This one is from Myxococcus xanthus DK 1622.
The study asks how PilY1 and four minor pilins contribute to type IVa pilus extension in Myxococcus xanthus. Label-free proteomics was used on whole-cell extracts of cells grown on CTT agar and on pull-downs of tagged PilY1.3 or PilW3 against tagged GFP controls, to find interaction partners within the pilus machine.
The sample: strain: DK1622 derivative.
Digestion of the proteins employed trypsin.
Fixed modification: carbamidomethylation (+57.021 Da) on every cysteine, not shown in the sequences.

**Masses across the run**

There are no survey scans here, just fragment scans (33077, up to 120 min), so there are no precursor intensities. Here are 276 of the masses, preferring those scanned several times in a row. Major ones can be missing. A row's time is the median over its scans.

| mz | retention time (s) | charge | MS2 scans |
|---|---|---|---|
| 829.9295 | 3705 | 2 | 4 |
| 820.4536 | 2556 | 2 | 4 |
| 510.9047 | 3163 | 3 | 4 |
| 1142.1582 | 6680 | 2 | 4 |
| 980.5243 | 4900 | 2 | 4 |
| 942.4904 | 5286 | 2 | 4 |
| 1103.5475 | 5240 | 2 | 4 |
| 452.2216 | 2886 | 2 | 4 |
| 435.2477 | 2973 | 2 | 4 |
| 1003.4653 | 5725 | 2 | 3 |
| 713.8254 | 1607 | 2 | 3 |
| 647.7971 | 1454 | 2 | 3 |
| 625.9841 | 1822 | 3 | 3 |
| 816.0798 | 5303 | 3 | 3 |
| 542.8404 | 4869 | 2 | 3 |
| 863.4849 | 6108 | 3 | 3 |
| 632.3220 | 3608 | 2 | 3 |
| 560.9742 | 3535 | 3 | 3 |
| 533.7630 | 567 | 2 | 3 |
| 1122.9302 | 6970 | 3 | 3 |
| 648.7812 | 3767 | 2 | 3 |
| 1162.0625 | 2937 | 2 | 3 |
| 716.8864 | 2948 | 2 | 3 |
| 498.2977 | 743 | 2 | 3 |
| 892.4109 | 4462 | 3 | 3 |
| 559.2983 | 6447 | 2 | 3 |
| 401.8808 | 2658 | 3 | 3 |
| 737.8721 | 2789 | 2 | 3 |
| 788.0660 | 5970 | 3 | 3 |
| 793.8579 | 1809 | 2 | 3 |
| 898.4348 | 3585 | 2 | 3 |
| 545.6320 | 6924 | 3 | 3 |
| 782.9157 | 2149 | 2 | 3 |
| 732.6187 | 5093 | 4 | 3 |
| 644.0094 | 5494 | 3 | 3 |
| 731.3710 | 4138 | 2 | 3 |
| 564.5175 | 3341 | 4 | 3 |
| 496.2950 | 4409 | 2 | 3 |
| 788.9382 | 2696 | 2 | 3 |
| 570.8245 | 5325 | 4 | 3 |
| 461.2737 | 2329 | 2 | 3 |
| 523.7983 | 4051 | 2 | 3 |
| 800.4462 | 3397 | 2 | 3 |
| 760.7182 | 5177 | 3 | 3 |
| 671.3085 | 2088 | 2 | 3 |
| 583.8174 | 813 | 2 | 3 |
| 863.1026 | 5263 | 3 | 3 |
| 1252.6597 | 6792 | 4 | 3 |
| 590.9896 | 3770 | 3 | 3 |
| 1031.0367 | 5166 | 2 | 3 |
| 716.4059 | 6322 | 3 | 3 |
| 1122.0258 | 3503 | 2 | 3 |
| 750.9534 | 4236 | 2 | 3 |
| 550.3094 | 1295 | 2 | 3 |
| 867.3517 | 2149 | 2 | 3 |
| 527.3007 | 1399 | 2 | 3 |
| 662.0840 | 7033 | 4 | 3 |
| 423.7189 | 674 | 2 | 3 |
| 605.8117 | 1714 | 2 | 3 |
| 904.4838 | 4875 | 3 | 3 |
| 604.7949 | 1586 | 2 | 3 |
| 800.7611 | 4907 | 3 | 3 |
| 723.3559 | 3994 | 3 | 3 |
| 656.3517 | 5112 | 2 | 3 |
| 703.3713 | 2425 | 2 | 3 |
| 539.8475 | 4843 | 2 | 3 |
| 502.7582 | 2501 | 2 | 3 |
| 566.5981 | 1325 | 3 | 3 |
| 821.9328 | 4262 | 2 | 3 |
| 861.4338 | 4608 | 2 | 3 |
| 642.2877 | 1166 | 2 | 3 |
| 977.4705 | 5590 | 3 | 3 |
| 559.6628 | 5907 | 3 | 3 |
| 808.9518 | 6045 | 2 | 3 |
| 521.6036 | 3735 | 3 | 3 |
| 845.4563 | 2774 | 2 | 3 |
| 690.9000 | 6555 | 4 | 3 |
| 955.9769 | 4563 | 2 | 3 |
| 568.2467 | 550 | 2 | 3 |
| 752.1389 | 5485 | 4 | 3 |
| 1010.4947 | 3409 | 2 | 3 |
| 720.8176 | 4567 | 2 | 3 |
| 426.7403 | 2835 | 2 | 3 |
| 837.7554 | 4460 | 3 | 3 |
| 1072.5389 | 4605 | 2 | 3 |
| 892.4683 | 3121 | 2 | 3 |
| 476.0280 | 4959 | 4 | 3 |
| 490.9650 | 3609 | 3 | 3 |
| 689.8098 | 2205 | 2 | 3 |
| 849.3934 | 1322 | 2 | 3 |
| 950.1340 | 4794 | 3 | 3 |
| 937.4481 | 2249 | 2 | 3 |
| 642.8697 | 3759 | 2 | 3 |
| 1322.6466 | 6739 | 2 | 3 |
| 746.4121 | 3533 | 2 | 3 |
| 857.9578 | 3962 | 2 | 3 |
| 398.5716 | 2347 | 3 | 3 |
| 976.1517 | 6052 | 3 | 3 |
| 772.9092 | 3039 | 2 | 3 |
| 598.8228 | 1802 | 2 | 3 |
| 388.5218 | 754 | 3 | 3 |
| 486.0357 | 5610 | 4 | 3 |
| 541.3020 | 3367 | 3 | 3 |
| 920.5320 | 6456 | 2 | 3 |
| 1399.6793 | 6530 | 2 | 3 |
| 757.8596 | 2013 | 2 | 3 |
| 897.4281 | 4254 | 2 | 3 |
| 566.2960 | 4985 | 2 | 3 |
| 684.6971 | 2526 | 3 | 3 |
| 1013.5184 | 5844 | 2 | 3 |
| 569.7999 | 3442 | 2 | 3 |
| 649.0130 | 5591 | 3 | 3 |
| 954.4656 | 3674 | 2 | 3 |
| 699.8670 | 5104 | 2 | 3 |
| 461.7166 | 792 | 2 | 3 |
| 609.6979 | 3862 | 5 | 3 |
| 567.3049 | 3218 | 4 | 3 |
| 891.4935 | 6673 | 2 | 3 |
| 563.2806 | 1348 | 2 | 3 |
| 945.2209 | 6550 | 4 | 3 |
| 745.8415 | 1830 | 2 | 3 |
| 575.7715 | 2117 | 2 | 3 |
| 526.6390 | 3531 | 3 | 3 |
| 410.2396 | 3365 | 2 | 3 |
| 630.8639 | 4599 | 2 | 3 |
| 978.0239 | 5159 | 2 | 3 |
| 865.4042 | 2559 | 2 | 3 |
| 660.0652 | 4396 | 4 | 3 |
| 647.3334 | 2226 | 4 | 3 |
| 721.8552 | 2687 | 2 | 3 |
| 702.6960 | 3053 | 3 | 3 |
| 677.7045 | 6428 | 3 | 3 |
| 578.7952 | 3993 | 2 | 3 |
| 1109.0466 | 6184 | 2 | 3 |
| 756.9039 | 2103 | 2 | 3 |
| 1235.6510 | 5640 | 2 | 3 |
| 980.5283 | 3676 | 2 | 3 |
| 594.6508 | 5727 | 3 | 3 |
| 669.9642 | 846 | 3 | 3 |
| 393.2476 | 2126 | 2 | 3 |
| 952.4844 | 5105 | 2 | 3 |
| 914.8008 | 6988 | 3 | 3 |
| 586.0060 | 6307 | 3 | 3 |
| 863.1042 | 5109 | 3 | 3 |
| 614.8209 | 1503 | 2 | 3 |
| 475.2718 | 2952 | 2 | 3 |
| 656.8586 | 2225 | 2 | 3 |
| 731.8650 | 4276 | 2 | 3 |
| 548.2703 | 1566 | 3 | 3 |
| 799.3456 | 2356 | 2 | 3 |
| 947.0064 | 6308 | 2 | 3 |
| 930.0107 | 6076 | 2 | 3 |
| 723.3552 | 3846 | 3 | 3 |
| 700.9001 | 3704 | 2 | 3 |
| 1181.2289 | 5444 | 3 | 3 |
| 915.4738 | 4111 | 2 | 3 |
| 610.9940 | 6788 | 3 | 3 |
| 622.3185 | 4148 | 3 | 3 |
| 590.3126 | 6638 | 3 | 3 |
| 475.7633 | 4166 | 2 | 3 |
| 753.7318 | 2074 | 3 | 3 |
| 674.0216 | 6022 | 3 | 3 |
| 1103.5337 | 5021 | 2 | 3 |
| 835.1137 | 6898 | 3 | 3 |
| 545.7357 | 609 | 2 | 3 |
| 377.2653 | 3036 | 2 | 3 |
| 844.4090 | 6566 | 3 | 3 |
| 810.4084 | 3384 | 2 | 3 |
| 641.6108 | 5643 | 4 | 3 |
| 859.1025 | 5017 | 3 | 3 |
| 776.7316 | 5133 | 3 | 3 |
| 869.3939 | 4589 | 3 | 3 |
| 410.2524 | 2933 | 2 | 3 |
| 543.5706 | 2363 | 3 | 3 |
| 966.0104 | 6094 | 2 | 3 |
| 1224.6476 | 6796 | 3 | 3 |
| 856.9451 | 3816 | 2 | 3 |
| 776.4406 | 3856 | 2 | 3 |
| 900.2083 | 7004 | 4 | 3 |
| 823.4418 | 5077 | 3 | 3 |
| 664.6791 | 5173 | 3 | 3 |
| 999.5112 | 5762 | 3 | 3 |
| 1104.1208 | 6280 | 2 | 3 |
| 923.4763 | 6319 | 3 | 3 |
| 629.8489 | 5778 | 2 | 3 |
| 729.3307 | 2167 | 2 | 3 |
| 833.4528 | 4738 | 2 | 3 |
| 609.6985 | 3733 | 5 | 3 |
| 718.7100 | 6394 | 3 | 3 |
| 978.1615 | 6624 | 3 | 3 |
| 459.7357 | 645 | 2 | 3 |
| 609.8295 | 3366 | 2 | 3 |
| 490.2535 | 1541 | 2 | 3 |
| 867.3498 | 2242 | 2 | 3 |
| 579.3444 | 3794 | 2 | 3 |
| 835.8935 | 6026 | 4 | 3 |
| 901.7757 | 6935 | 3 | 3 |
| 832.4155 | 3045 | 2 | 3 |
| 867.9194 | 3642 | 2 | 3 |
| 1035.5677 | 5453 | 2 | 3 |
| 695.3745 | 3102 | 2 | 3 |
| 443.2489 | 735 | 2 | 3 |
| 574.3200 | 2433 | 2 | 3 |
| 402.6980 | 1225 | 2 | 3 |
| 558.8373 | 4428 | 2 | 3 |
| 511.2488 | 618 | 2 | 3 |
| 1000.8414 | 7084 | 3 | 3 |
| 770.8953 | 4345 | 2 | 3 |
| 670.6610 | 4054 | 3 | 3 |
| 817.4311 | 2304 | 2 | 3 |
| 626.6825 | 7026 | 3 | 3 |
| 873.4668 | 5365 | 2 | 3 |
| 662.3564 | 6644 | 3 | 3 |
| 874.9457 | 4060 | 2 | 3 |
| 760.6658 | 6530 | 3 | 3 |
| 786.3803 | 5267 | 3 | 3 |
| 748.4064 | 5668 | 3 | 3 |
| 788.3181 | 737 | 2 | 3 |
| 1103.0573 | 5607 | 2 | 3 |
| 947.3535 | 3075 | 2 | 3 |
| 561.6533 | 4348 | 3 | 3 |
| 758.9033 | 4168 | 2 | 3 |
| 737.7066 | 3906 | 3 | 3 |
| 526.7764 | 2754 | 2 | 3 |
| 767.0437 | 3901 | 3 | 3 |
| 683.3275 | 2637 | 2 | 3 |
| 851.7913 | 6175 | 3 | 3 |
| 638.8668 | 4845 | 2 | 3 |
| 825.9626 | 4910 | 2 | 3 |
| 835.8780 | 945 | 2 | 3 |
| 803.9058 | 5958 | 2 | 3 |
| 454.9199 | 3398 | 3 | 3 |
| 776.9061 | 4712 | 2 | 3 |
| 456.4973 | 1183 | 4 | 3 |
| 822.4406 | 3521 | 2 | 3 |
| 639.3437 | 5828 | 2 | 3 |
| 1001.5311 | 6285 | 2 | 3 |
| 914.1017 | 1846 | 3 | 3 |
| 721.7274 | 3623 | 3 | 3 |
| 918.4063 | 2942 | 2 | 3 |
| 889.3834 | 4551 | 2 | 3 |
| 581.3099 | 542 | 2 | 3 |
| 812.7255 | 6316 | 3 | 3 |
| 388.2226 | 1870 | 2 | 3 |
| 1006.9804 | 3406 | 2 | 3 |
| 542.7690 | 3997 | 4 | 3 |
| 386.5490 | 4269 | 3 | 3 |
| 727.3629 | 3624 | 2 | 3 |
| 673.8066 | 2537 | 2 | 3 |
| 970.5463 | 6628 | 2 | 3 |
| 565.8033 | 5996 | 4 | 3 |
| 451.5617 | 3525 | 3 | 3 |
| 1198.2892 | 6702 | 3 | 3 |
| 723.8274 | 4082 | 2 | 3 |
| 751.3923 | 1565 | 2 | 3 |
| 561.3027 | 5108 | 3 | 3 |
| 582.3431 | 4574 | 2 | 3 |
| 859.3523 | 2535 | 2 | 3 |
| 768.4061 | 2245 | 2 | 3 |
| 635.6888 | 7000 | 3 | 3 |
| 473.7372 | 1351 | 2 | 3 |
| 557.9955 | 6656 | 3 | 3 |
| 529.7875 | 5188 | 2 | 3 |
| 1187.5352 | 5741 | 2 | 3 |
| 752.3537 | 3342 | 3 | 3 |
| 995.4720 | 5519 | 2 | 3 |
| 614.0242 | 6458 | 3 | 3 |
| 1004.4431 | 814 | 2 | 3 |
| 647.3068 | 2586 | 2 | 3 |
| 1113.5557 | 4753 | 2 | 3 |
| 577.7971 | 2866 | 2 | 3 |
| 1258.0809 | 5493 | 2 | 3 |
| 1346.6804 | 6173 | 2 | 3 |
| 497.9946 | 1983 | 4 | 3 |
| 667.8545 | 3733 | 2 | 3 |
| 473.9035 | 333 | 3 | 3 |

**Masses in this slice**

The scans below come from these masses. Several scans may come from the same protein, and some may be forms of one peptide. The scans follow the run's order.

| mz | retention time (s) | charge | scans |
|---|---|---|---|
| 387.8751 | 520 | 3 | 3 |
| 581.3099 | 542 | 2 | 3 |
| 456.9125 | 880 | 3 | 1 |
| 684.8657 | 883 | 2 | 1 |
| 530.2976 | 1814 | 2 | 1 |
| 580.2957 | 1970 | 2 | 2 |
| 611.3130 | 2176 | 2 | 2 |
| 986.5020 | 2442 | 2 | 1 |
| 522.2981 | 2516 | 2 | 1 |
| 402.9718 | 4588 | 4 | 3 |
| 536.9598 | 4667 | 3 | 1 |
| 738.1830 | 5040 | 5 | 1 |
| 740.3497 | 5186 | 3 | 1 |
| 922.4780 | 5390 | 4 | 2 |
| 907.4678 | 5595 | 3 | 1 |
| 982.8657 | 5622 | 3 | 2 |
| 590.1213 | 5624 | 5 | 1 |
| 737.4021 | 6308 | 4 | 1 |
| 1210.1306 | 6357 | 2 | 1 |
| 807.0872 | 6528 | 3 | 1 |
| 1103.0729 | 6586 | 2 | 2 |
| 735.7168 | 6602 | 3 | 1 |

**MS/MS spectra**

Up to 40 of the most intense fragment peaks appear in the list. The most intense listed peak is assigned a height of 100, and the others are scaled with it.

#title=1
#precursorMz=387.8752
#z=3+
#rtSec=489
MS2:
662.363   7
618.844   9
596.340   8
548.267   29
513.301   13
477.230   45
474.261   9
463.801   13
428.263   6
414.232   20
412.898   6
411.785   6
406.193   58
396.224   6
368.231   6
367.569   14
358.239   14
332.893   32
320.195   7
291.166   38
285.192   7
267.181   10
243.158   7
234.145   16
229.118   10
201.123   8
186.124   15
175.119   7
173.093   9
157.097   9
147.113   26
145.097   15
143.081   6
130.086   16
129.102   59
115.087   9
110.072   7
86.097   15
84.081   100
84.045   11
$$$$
Marked peaks: 147.113 y1; 234.145 y2; 291.166 y3; 406.193 y4; 477.230 y5; 548.267 y6; 186.124 b2; 285.192 b3; 414.232 b4; 513.301 b5; 129.102 y1-18; 130.086 y1-17; 267.181 b3-18; 396.224 b4-18; 596.340 b6-18; 115.087 int AA-28; 143.081 int AA; 145.097 int TA-28; 173.093 int TA; 201.123 int VT; 229.118 int VE; 84.045 imm E-18; 84.081 imm K-17
Proposed peptides:
- GKVEVTAADGSK - secure, 99%
From: Dihydrolipoyl dehydrogenase (lpdA, Q1D4M9)

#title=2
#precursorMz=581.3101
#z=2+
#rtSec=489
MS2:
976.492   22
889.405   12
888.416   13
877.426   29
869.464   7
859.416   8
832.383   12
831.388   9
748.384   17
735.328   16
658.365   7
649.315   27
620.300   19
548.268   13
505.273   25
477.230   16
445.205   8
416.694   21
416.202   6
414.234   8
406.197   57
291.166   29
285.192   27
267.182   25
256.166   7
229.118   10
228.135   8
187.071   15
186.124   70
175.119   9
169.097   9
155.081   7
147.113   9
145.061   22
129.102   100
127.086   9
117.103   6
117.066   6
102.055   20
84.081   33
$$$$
The same neutral mass as scan 1, in a different charge state and at about the same time. The peaks in common include scan 1's b2, b3, b4, y1, y3, y4, y5 and y6.
Marked peaks: 147.113 y1; 291.166 y3; 406.197 y4; 477.230 y5; 548.268 y6; 649.315 y7; 748.384 y8; 877.426 y9; 976.492 y10; 186.124 b2; 285.192 b3; 414.234 b4; 129.102 y1-18; 859.416 y9-18; 169.097 b2-17; 267.182 b3-18; 117.066 int GS-28; 145.061 int GS; 187.071 int AD; 229.118 int VE; 84.081 imm K-17; 102.055 imm E
Proposed peptides:
- GKVEVTAADGSK - secure, 99%
From: Dihydrolipoyl dehydrogenase (lpdA, Q1D4M9)

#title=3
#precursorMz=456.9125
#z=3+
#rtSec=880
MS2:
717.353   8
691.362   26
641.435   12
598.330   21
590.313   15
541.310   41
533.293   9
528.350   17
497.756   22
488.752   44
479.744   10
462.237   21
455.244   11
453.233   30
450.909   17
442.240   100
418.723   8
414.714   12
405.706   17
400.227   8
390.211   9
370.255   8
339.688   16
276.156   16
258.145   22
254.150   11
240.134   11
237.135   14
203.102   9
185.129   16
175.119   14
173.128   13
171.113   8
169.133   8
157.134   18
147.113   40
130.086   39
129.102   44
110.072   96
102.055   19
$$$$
Marked peaks: 147.113 y1; 276.156 y2; 533.293 y5; 590.313 y6; 691.362 y7; 414.714 y8^2; 442.240 b4; 541.310 b5; 339.688 b6^2; 390.211 b7^2; 418.723 b8^2; 462.237 b9^2; 497.756 b10^2; 129.102 y1-18; 130.086 y1-17; 258.145 y2-18; 405.706 y8-18^2; 455.244 y9-18^2; 453.233 b9-18^2; 488.752 b10-18^2; 450.909 p-18^3; 171.113 int GI; 237.135 int VH; 102.055 imm E; 110.072 imm H
Proposed peptides:
- RGIDVHTGSAVEK - secure, 99%
From: Dihydrolipoyl dehydrogenase (lpdA, Q1D4M9)

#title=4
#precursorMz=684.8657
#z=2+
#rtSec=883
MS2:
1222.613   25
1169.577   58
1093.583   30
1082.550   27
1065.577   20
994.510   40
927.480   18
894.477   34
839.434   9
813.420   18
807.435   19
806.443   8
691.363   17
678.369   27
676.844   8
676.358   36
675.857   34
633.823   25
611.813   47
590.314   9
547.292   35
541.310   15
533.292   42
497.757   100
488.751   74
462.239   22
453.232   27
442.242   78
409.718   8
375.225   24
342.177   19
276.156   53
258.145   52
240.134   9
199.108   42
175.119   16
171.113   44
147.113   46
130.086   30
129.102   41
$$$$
The same neutral mass as scan 3, in a different charge state and at about the same time. Shared peaks include that scan's b5, b9^2, b10^2, y1, y2, y5, y6 and y7.
Marked peaks: 147.113 y1; 276.156 y2; 375.225 y3; 533.292 y5; 590.314 y6; 691.363 y7; 442.242 b4; 541.310 b5; 678.369 b6; 462.239 b9^2; 994.510 b10; 497.757 b10^2; 1093.583 b11; 547.292 b11^2; 1222.613 b12; 611.813 b12^2; 129.102 y1-18; 130.086 y1-17; 258.145 y2-18; 409.718 b8-18^2; 453.232 b9-18^2; 488.751 b10-18^2; 1065.577 a11; 675.857 p-18^2; 676.358 p-17^2; 171.113 int GI
Proposed peptides:
- RGIDVHTGSAVEK - secure, 99%
From: Dihydrolipoyl dehydrogenase (lpdA, Q1D4M9)

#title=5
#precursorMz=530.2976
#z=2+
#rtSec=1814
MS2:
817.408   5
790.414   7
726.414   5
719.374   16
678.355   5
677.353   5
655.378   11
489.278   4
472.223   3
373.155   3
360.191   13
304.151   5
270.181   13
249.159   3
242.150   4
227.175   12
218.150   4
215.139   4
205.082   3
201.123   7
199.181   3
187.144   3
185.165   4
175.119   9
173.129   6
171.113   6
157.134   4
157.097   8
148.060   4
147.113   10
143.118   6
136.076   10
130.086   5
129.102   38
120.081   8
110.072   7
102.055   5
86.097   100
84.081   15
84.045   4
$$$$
Marked peaks: 147.113 y1; 719.374 y7; 360.191 y7^2; 790.414 y8; 157.097 b2; 270.181 b3; 130.086 y1-17; 655.378 y7-64; 726.414 y8-64; 129.102 a2; 143.118 int GI-28; 171.113 int GI; 173.129 int VT-28; 201.123 int VT; 242.150 int GIA; 373.155 int APM[Oxidation]G; 472.223 int PM[Oxidation]GAV; 84.081 imm K-17; 86.097 imm L/I
Proposed peptides:
- VGIAPM[Oxidation]GAVTK - probable, 90%
From: Dihydrolipoyl dehydrogenase (lpdA, Q1D4M9)

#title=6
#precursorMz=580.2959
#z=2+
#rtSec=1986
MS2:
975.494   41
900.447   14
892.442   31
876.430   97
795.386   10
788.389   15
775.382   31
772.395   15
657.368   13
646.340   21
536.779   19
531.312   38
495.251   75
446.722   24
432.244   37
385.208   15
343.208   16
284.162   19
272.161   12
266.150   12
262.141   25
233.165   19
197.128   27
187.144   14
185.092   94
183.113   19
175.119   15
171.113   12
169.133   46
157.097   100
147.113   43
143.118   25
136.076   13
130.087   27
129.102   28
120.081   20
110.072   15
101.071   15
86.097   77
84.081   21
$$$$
Marked peaks: 147.113 y1; 262.141 y2; 432.244 y4; 531.312 y5; 646.340 y6; 775.382 y7; 876.430 y8; 975.494 y9; 536.779 y10^2; 185.092 b2; 284.162 b3; 385.208 b4; 129.102 y1-18; 130.087 y1-17; 266.150 b3-18; 157.097 a2; 143.118 int GL-28; 169.133 int PV-28; 171.113 int GL; 197.128 int PV; 84.081 imm K-17; 86.097 imm L/I
Proposed peptides:
- SPVTEDVGLDK - secure, 99%
From: Dihydrolipoyl dehydrogenase (lpdA, Q1D4M9)

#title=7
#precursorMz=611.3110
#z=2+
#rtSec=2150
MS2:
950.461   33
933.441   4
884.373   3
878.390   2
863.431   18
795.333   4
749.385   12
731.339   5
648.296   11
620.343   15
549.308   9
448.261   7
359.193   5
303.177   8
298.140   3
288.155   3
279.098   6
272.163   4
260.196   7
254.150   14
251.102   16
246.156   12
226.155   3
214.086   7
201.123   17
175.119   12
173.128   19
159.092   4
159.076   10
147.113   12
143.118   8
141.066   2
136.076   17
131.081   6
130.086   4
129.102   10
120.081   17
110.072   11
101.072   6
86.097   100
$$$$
Marked peaks: 147.113 y1; 260.196 y2; 448.261 y4; 549.308 y5; 620.343 y6; 749.385 y7; 863.431 y8; 950.461 y9; 159.076 b2; 272.163 b3; 359.193 b4; 129.102 y1-18; 130.086 y1-17; 933.441 y9-17; 141.066 b2-18; 254.150 b3-18; 131.081 a2; 173.128 int SI-28; 201.123 int SI; 288.155 int SIS; 86.097 imm L/I
Proposed peptides:
- ASISNEATGMIK - secure, 99%
From: Dihydrolipoyl dehydrogenase (lpdA, Q1D4M9)

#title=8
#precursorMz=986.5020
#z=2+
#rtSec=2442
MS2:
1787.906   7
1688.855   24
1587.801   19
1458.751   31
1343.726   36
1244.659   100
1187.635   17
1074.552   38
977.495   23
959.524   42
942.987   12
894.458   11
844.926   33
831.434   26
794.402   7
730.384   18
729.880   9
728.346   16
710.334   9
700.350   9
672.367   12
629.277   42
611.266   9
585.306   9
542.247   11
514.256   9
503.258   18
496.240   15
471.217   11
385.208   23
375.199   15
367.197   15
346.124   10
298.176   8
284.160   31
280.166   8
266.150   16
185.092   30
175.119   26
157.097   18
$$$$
Compared with scan 6, the neutral mass is about 812.41 Da heavier. The peaks in common include that scan's b2, b3 and b4. Moved by the same mass: scan 6's y1 to 959.524 (y8 here), y2 to 1074.552 (y9 here), y4 to 1244.659 (y11 here), y5 to 1343.726 (y12 here), y6 to 1458.751 (y13 here).
Marked peaks: 175.119 y1; 375.199 y3; 503.258 y4; 730.384 y6; 831.434 y7; 959.524 y8; 1074.552 y9; 1187.635 y10; 1244.659 y11; 1343.726 y12; 672.367 y12^2; 1458.751 y13; 729.880 y13^2; 1587.801 y14; 794.402 y14^2; 1688.855 y15; 844.926 y15^2; 1787.906 y16; 894.458 y16^2; 942.987 y17^2; 185.092 b2; 284.160 b3; 385.208 b4; 514.256 b5; 629.277 b6; 728.346 b7; 266.150 b3-18; 367.197 b4-18; 496.240 b5-18; 611.266 b6-18; 710.334 b7-18; 157.097 a2; 700.350 a7; 977.495 p-18^2; 280.166 int PVT-18; 298.176 int PVT; 346.124 int TED; 542.247 int PVTED
Proposed peptides:
- SPVTEDVGLDKTNIQAER - secure, 99%
From: Dihydrolipoyl dehydrogenase (lpdA, Q1D4M9)

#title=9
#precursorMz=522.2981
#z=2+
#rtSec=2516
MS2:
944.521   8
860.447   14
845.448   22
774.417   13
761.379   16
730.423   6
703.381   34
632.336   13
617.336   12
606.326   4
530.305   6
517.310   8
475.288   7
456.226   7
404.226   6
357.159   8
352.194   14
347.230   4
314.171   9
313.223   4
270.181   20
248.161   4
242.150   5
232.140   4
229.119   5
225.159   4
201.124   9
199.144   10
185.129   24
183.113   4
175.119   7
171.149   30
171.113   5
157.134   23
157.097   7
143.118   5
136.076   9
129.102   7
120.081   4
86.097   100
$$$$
Relative to scan 5, the neutral mass is about 16.00 Da lighter. The peaks in common include scan 5's b2 and b3. Moved by the same mass, divided by the ion's charge: scan 5's y7 to 703.381, y7^2 to 352.194, y8 to 774.417.
Marked peaks: 248.161 y2; 347.230 y3; 475.288 y5; 606.326 y6; 703.381 y7; 352.194 y7^2; 774.417 y8; 944.521 y10; 157.097 b2; 270.181 b3; 129.102 a2; 143.118 int GI-28; 171.113 int GI; 183.113 int VT-18; 201.124 int VT; 242.150 int GIA; 357.159 int APMG; 456.226 int PMGAV; 86.097 imm L/I
Proposed peptides:
- VGIAPMGAVTK - secure, 99%
From: Dihydrolipoyl dehydrogenase (lpdA, Q1D4M9)
Probably mixed in: ALVEDITAGR (2+), giving 175.119 y1; 185.129 b2; 232.140 y2; 404.226 y4; 517.310 y5; 632.336 y6; 761.379 y7; 860.447 y8

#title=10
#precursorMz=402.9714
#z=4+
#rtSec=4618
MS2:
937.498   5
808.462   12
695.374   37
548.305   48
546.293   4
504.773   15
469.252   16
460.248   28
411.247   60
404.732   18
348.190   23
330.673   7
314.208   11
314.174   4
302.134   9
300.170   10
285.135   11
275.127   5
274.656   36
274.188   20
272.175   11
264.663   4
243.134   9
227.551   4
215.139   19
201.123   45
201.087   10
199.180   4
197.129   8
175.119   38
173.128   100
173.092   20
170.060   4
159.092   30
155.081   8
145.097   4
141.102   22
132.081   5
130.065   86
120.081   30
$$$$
Marked peaks: 175.119 y1; 274.188 y2; 411.247 y3; 548.305 y4; 274.656 y4^2; 695.374 y5; 348.190 y5^2; 808.462 y6; 404.732 y6^2; 937.498 y7; 469.252 y7^2; 504.773 y8^2; 201.123 b2; 314.208 b3; 460.248 y7-18^2; 546.293 y9-18^2; 173.128 a2; 145.097 int TA-28; 155.081 int TA-18; 173.092 int TA; 201.087 int AE; 215.139 int EL-28; 243.134 int EL; 272.175 int LW-28; 275.127 int HH; 285.135 int FH; 300.170 int LW; 302.134 int TAE; 314.174 int AEL; 120.081 imm F; 159.092 imm W
Proposed peptides:
- SLLWTAELFHHVR - secure, 99%
From: Dihydrolipoyl dehydrogenase (lpdA, Q1D4M9)

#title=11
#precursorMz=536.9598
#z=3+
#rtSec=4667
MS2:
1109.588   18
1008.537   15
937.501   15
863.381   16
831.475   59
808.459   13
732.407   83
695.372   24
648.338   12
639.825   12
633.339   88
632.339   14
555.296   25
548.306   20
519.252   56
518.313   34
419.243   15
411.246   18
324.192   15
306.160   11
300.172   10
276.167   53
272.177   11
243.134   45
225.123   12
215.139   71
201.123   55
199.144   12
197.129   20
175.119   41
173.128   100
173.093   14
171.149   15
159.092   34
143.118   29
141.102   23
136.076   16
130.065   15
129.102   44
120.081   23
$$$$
The same neutral mass as scan 10, at another charge. Recurring here: that scan's b2, y1, y3, y4, y5, y6 and y7.
Marked peaks: 175.119 y1; 411.246 y3; 548.306 y4; 695.372 y5; 808.459 y6; 937.501 y7; 1008.537 y8; 1109.588 y9; 555.296 y9^2; 648.338 y10^2; 201.123 b2; 639.825 y10-17^2; 173.128 a2; 120.081 imm F; 159.092 imm W
Proposed peptides:
- SLLWTAELFHHVR - secure, 99%
From: Dihydrolipoyl dehydrogenase (lpdA, Q1D4M9)

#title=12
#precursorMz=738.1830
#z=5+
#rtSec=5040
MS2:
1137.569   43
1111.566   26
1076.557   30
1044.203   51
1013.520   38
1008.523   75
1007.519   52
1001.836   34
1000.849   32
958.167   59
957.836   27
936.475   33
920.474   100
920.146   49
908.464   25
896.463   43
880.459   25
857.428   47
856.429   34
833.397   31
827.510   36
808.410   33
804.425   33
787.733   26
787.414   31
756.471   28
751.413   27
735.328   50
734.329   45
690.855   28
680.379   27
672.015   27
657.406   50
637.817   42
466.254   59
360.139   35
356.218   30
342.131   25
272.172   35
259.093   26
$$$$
Marked peaks: 272.172 y2; 466.254 y4; 680.379 y6; 751.413 y7; 880.459 y8; 1008.523 y10; 1137.569 y11; 637.817 y12^2; 808.410 y15^2; 908.464 y17^2; 1007.519 y19^2; 672.015 y19^3; 1111.566 y21^2; 896.463 y25^3; 920.146 y26^3; 957.836 y27^3; 1000.849 y28^3; 356.218 b3; 936.475 b17^2; 259.093 int EE; 342.131 int TEE-18; 360.139 int TEE; 920.474 y26^3+i; 958.167 y27^3+i
Proposed peptides:
- LEITTEELANTIHAHPTLSEIVHEGAEATLGHPR - secure, 99%
From: Dihydrolipoyl dehydrogenase (lpdA, Q1D4M9)

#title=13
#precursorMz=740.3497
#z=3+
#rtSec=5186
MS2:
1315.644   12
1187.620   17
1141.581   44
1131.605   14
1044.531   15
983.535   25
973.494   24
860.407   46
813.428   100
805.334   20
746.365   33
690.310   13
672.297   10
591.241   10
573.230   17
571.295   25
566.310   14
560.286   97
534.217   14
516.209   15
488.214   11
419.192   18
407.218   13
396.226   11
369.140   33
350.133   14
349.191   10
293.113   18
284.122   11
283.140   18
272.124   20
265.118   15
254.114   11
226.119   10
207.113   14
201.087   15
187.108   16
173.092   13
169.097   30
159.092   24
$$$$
Marked peaks: 349.191 y3; 560.286 y5; 746.365 y6; 860.407 y7; 973.494 y8; 1044.531 y9; 1141.581 y10; 571.295 y10^2; 1315.644 y12; 201.087 b2; 272.124 b3; 534.217 b5; 591.241 b6; 690.310 b7; 805.334 b8; 254.114 b3-18; 369.140 b4-18; 516.209 b5-18; 573.230 b6-18; 672.297 b7-18; 173.092 a2; 169.097 int PA; 187.108 int VS; 283.140 int PNA; 396.226 int PAIN; 419.192 int DFGV; 159.092 imm W
Proposed peptides:
- EAADFGVDVSSPAINWPNAMK - secure, 99%
From: Dihydrolipoyl dehydrogenase (lpdA, Q1D4M9)

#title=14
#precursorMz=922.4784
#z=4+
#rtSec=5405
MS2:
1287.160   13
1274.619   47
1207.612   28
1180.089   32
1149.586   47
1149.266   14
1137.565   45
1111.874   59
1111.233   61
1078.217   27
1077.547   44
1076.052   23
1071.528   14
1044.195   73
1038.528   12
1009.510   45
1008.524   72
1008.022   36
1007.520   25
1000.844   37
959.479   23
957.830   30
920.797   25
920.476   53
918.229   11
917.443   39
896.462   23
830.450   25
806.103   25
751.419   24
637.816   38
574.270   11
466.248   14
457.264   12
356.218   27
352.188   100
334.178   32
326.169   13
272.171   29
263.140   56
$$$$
The same neutral mass as scan 12, in a different charge state, but 6 min later. Shared peaks include scan 12's y7, y10, y11, y12^2, y19^2, y25^3, y27^3 and y28^3.
Marked peaks: 272.171 y2; 466.248 y4; 751.419 y7; 1008.524 y10; 1137.565 y11; 1274.619 y12; 637.816 y12^2; 1007.520 y19^2; 1076.052 y20^2; 1180.089 y22^2; 1287.160 y24^2; 896.462 y25^3; 957.830 y27^3; 1000.844 y28^3; 1077.547 y30^3; 1111.233 y31^3; 356.218 b3; 457.264 b4; 918.229 p-17^4; 1008.022 y19^2+i
Proposed peptides:
- LEITTEELANTIHAHPTLSEIVHEGAEATLGHPR - probable, 90%
From: Dihydrolipoyl dehydrogenase (lpdA, Q1D4M9)

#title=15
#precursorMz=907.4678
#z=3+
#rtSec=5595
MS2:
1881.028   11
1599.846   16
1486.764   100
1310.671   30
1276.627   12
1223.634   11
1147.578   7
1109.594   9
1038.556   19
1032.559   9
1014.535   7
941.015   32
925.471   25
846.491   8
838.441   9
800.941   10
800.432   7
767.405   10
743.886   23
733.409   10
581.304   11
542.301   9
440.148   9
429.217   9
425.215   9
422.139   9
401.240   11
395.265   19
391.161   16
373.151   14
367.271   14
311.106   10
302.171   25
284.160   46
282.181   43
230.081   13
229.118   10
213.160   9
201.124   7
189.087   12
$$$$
Marked peaks: 733.409 y6; 846.491 y7; 1032.559 y9; 1147.578 y10; 1276.627 y11; 1486.764 y13; 743.886 y13^2; 1599.846 y14; 800.432 y14^2; 1881.028 y17; 941.015 y17^2; 1014.535 y18^2; 189.087 b2; 302.171 b3; 401.240 b4; 284.160 b3-18; 201.124 int SI; 213.160 int IV; 229.118 int VE; 282.181 int PAL; 311.106 int YM[Oxidation]; 395.265 int PALL; 422.139 int EYM[Oxidation]-18; 429.217 int M[Oxidation]PAL; 440.148 int EYM[Oxidation]
Proposed peptides:
- TSIVEYM[Oxidation]PALLPIEDADISKELEK - secure, 99%
From: Dihydrolipoyl dehydrogenase (lpdA, Q1D4M9)

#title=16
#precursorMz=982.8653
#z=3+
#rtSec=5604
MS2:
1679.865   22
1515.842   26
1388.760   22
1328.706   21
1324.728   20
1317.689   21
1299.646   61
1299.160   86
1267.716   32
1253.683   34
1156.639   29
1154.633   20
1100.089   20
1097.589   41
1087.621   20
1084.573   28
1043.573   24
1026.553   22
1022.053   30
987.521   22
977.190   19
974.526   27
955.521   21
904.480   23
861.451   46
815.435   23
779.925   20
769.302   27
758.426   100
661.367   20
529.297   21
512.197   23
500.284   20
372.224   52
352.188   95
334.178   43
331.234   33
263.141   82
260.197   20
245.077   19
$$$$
Marked peaks: 260.197 y2; 331.234 y3; 661.367 y6; 861.451 y8; 974.526 y9; 1087.621 y10; 1317.689 y12; 1388.760 y13; 1679.865 y16; 1022.053 y19^2; 1100.089 y21^2; 1156.639 y22^2; 904.480 b8; 1154.633 b10; 1267.716 b11; 1324.728 b12; 779.925 b14^2; 815.435 b15^2; 1043.573 b19^2; 977.190 p-17^3
Proposed peptides:
- KYDEVLGVHLIGPHATELLAEACVALK - secure, 99%
From: Dihydrolipoyl dehydrogenase (lpdA, Q1D4M9)

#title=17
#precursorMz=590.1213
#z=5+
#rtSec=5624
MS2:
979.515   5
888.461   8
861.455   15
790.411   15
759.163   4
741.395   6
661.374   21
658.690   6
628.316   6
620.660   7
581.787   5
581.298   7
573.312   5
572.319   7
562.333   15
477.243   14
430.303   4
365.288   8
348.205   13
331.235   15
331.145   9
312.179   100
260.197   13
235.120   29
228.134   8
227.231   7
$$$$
Same neutral mass as scan 16, in a different charge state and at about the same time. Shared peaks include that scan's y2, y3, y6 and y8.
Marked peaks: 260.197 y2; 331.235 y3; 430.303 y4; 661.374 y6; 790.411 y7; 861.455 y8; 620.660 b17^3; 573.312 y5-17; 888.461 y17-17^2; 331.145 int ACV
Proposed peptides:
- KYDEVLGVHLIGPHATELLAEACVALK - probable, 90%
From: Dihydrolipoyl dehydrogenase (lpdA, Q1D4M9)

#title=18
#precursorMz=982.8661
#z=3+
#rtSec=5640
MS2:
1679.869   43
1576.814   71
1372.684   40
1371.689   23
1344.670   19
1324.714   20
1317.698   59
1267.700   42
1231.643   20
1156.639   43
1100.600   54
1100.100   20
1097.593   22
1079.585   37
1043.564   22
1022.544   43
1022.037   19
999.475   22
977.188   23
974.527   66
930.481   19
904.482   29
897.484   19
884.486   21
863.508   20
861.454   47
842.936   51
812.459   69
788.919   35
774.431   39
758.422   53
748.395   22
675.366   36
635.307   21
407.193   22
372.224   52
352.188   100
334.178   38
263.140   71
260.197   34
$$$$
Same precursor as scan 16. Shared peaks include that scan's y2, y8, y9, y12, y16, y19^2, y21^2 and y22^2.
Marked peaks: 260.197 y2; 861.454 y8; 974.527 y9; 1317.698 y12; 1679.869 y16; 1022.037 y19^2; 1100.100 y21^2; 1156.639 y22^2; 407.193 b3; 635.307 b5; 748.395 b6; 904.482 b8; 1267.700 b11; 1324.714 b12; 930.481 b17^2; 1043.564 b19^2; 977.188 p-17^3; 1022.544 y19^2+i
Proposed peptides:
- KYDEVLGVHLIGPHATELLAEACVALK - probable, 90%
From: Dihydrolipoyl dehydrogenase (lpdA, Q1D4M9)

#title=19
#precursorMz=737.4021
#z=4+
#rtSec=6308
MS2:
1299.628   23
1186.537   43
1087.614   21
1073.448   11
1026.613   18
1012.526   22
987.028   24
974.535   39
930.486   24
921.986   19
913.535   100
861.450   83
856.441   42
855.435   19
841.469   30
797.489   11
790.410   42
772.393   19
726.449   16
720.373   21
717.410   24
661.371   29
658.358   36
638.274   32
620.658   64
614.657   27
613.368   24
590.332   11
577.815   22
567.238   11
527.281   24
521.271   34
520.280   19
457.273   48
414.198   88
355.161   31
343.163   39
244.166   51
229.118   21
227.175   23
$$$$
Same neutral mass as scan 18, at another charge, but 11 min later. The peaks in common include that scan's b17^2, y8 and y9.
Marked peaks: 590.332 y5; 661.371 y6; 790.410 y7; 861.450 y8; 974.535 y9; 1087.614 y10; 521.271 b9^2; 577.815 b10^2; 520.280 b14^3; 930.486 b17^2; 620.658 b17^3; 987.028 b18^2; 658.358 b18^3; 772.393 y7-18; 921.986 b17-17^2
Proposed peptides:
- KYDEVLGVHLIGPHATELLAEACVALK - probable, 90%
From: Dihydrolipoyl dehydrogenase (lpdA, Q1D4M9)

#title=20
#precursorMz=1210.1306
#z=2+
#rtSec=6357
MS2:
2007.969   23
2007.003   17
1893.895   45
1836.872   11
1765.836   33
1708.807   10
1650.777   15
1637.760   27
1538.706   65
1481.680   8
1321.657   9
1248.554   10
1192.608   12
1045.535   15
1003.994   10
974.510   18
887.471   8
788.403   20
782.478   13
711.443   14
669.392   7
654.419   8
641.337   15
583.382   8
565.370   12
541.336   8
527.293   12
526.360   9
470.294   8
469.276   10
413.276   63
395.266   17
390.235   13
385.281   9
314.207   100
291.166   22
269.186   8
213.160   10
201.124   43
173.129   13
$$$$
Marked peaks: 291.166 y3; 390.235 y4; 527.293 y5; 641.337 y6; 788.403 y7; 887.471 y8; 974.510 y9; 1045.535 y10; 1192.608 y11; 1321.657 y12; 1481.680 y13; 1538.706 y14; 1637.760 y15; 1708.807 y16; 1765.836 y17; 1836.872 y18; 1893.895 y19; 1003.994 y20^2; 201.124 b2; 314.207 b3; 413.276 b4; 526.360 b5; 583.382 b6; 654.419 b7; 711.443 b8; 782.478 b9; 395.266 b4-18; 565.370 b6-18; 173.129 a2; 385.281 a4; 213.160 int IV
Proposed peptides:
- SIIVLGAGAVGCEFASVFNHVGSK - secure, 99%
From: Dihydrolipoyl dehydrogenase (lpdA, Q1D4M9)

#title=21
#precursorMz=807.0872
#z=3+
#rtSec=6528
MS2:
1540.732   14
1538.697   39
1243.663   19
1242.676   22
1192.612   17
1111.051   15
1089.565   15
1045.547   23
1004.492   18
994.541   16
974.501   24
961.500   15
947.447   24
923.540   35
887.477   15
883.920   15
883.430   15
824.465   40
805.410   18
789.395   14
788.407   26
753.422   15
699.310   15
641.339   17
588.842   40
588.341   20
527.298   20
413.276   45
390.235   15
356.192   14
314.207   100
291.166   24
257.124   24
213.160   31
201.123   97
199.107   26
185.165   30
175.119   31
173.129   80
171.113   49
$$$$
Same neutral mass as scan 20, in a different charge state, but 3 min later. The peaks in common include scan 20's y5, y6, y7, y8, y9, y10, y11 and y14.
Marked peaks: 291.166 y3; 390.235 y4; 527.298 y5; 641.339 y6; 788.407 y7; 887.477 y8; 974.501 y9; 1045.547 y10; 1192.612 y11; 1538.697 y14; 883.430 y17^2; 947.447 y19^2; 201.123 b2; 314.207 b3; 413.276 b4; 173.129 a2; 171.113 int LG; 185.165 int IV-28; 213.160 int IV; 257.124 int GAGA
Proposed peptides:
- SIIVLGAGAVGCEFASVFNHVGSK - secure, 99%
From: Dihydrolipoyl dehydrogenase (lpdA, Q1D4M9)

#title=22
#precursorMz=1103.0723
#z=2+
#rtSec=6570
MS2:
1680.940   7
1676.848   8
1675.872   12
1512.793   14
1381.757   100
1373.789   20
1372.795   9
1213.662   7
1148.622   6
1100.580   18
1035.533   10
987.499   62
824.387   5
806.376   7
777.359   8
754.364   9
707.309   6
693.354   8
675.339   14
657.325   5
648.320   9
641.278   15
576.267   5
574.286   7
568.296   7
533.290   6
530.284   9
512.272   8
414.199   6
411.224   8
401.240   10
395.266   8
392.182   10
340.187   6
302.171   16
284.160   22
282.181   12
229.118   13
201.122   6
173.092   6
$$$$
Marked peaks: 533.290 y5; 648.320 y6; 777.359 y7; 987.499 y9; 1100.580 y10; 1213.662 y11; 1381.757 y13; 1512.793 y14; 1675.872 y15; 302.171 b3; 401.240 b4; 530.284 b5; 693.354 b6; 824.387 b7; 284.160 b3-18; 512.272 b5-18; 675.339 b6-18; 806.376 b7-18; 201.122 int SI; 229.118 int VE; 282.181 int PAL; 340.187 int PIE; 392.182 int VEY; 395.266 int PALL; 641.278 int PIEDAD
Proposed peptides:
- TSIVEYMPALLPIEDADISK - secure, 99%
From: Dihydrolipoyl dehydrogenase (lpdA, Q1D4M9)

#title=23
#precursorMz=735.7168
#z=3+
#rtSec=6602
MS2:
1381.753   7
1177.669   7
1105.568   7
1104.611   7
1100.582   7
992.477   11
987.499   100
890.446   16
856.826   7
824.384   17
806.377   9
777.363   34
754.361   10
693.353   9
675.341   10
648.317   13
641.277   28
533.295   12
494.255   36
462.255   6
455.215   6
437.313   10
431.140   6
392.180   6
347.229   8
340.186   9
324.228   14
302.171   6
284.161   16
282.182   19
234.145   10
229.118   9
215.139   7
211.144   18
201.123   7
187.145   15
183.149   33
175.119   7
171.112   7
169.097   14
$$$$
The same neutral mass as scan 22, at another charge. Recurring here: that scan's b6, b7, y5, y6, y7, y9, y10 and y13.
Marked peaks: 234.145 y2; 347.229 y3; 462.255 y4; 533.295 y5; 648.317 y6; 777.363 y7; 890.446 y8; 987.499 y9; 494.255 y9^2; 1100.582 y10; 1381.753 y13; 302.171 b3; 693.353 b6; 824.384 b7; 992.477 b9; 1105.568 b10; 284.161 b3-18; 675.341 b6-18; 806.377 b7-18; 169.097 int PA; 183.149 int LP-28; 201.123 int SI; 211.144 int LP; 229.118 int VE; 282.182 int PAL; 324.228 int LLP; 340.186 int PIE; 392.180 int VEY; 431.140 int EDAD; 437.313 int LLPI; 455.215 int PIED; 641.277 int PIEDAD
Proposed peptides:
- TSIVEYMPALLPIEDADISK - secure, 99%
From: Dihydrolipoyl dehydrogenase (lpdA, Q1D4M9)

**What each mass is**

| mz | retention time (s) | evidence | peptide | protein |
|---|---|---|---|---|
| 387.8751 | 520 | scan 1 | GKVEVTAADGSK | lpdA |
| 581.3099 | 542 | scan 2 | GKVEVTAADGSK | lpdA |
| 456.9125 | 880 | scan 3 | RGIDVHTGSAVEK | lpdA |
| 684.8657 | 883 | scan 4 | RGIDVHTGSAVEK | lpdA |
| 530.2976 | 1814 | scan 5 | VGIAPM[Oxidation]GAVTK | lpdA |
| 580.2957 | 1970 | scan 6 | SPVTEDVGLDK | lpdA |
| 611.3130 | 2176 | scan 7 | ASISNEATGMIK | lpdA |
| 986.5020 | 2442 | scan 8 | SPVTEDVGLDKTNIQAER | lpdA |
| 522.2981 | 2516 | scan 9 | VGIAPMGAVTK | lpdA |
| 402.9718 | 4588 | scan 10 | SLLWTAELFHHVR | lpdA |
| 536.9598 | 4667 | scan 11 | SLLWTAELFHHVR | lpdA |
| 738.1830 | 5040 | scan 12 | LEITTEELANTIHAHPTLSEIVHEGAEATLGHPR | lpdA |
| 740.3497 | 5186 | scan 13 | EAADFGVDVSSPAINWPNAMK | lpdA |
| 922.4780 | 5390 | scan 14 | LEITTEELANTIHAHPTLSEIVHEGAEATLGHPR | lpdA |
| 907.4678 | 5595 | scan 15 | TSIVEYM[Oxidation]PALLPIEDADISKELEK | lpdA |
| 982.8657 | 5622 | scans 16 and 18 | KYDEVLGVHLIGPHATELLAEACVALK | lpdA |
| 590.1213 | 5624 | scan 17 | KYDEVLGVHLIGPHATELLAEACVALK | lpdA |
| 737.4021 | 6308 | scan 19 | KYDEVLGVHLIGPHATELLAEACVALK | lpdA |
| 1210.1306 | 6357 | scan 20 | SIIVLGAGAVGCEFASVFNHVGSK | lpdA |
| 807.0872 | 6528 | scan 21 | SIIVLGAGAVGCEFASVFNHVGSK | lpdA |
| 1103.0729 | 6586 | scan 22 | TSIVEYMPALLPIEDADISK | lpdA |
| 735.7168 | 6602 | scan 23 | TSIVEYMPALLPIEDADISK | lpdA |

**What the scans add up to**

- Scans 1, 2, 3, 4, 5, 6, 7, 8, 9, 10, 11, 12, 13, 14, 15, 16, 17, 18, 19, 20, 21, 22 and 23: 13 peptides of Dihydrolipoyl dehydrogenase (lpdA, Q1D4M9). These scans cover residues 53-86, 121-132, 176-223, 228-240, 273-290, 375-397 and 403-463 of its 465 residues.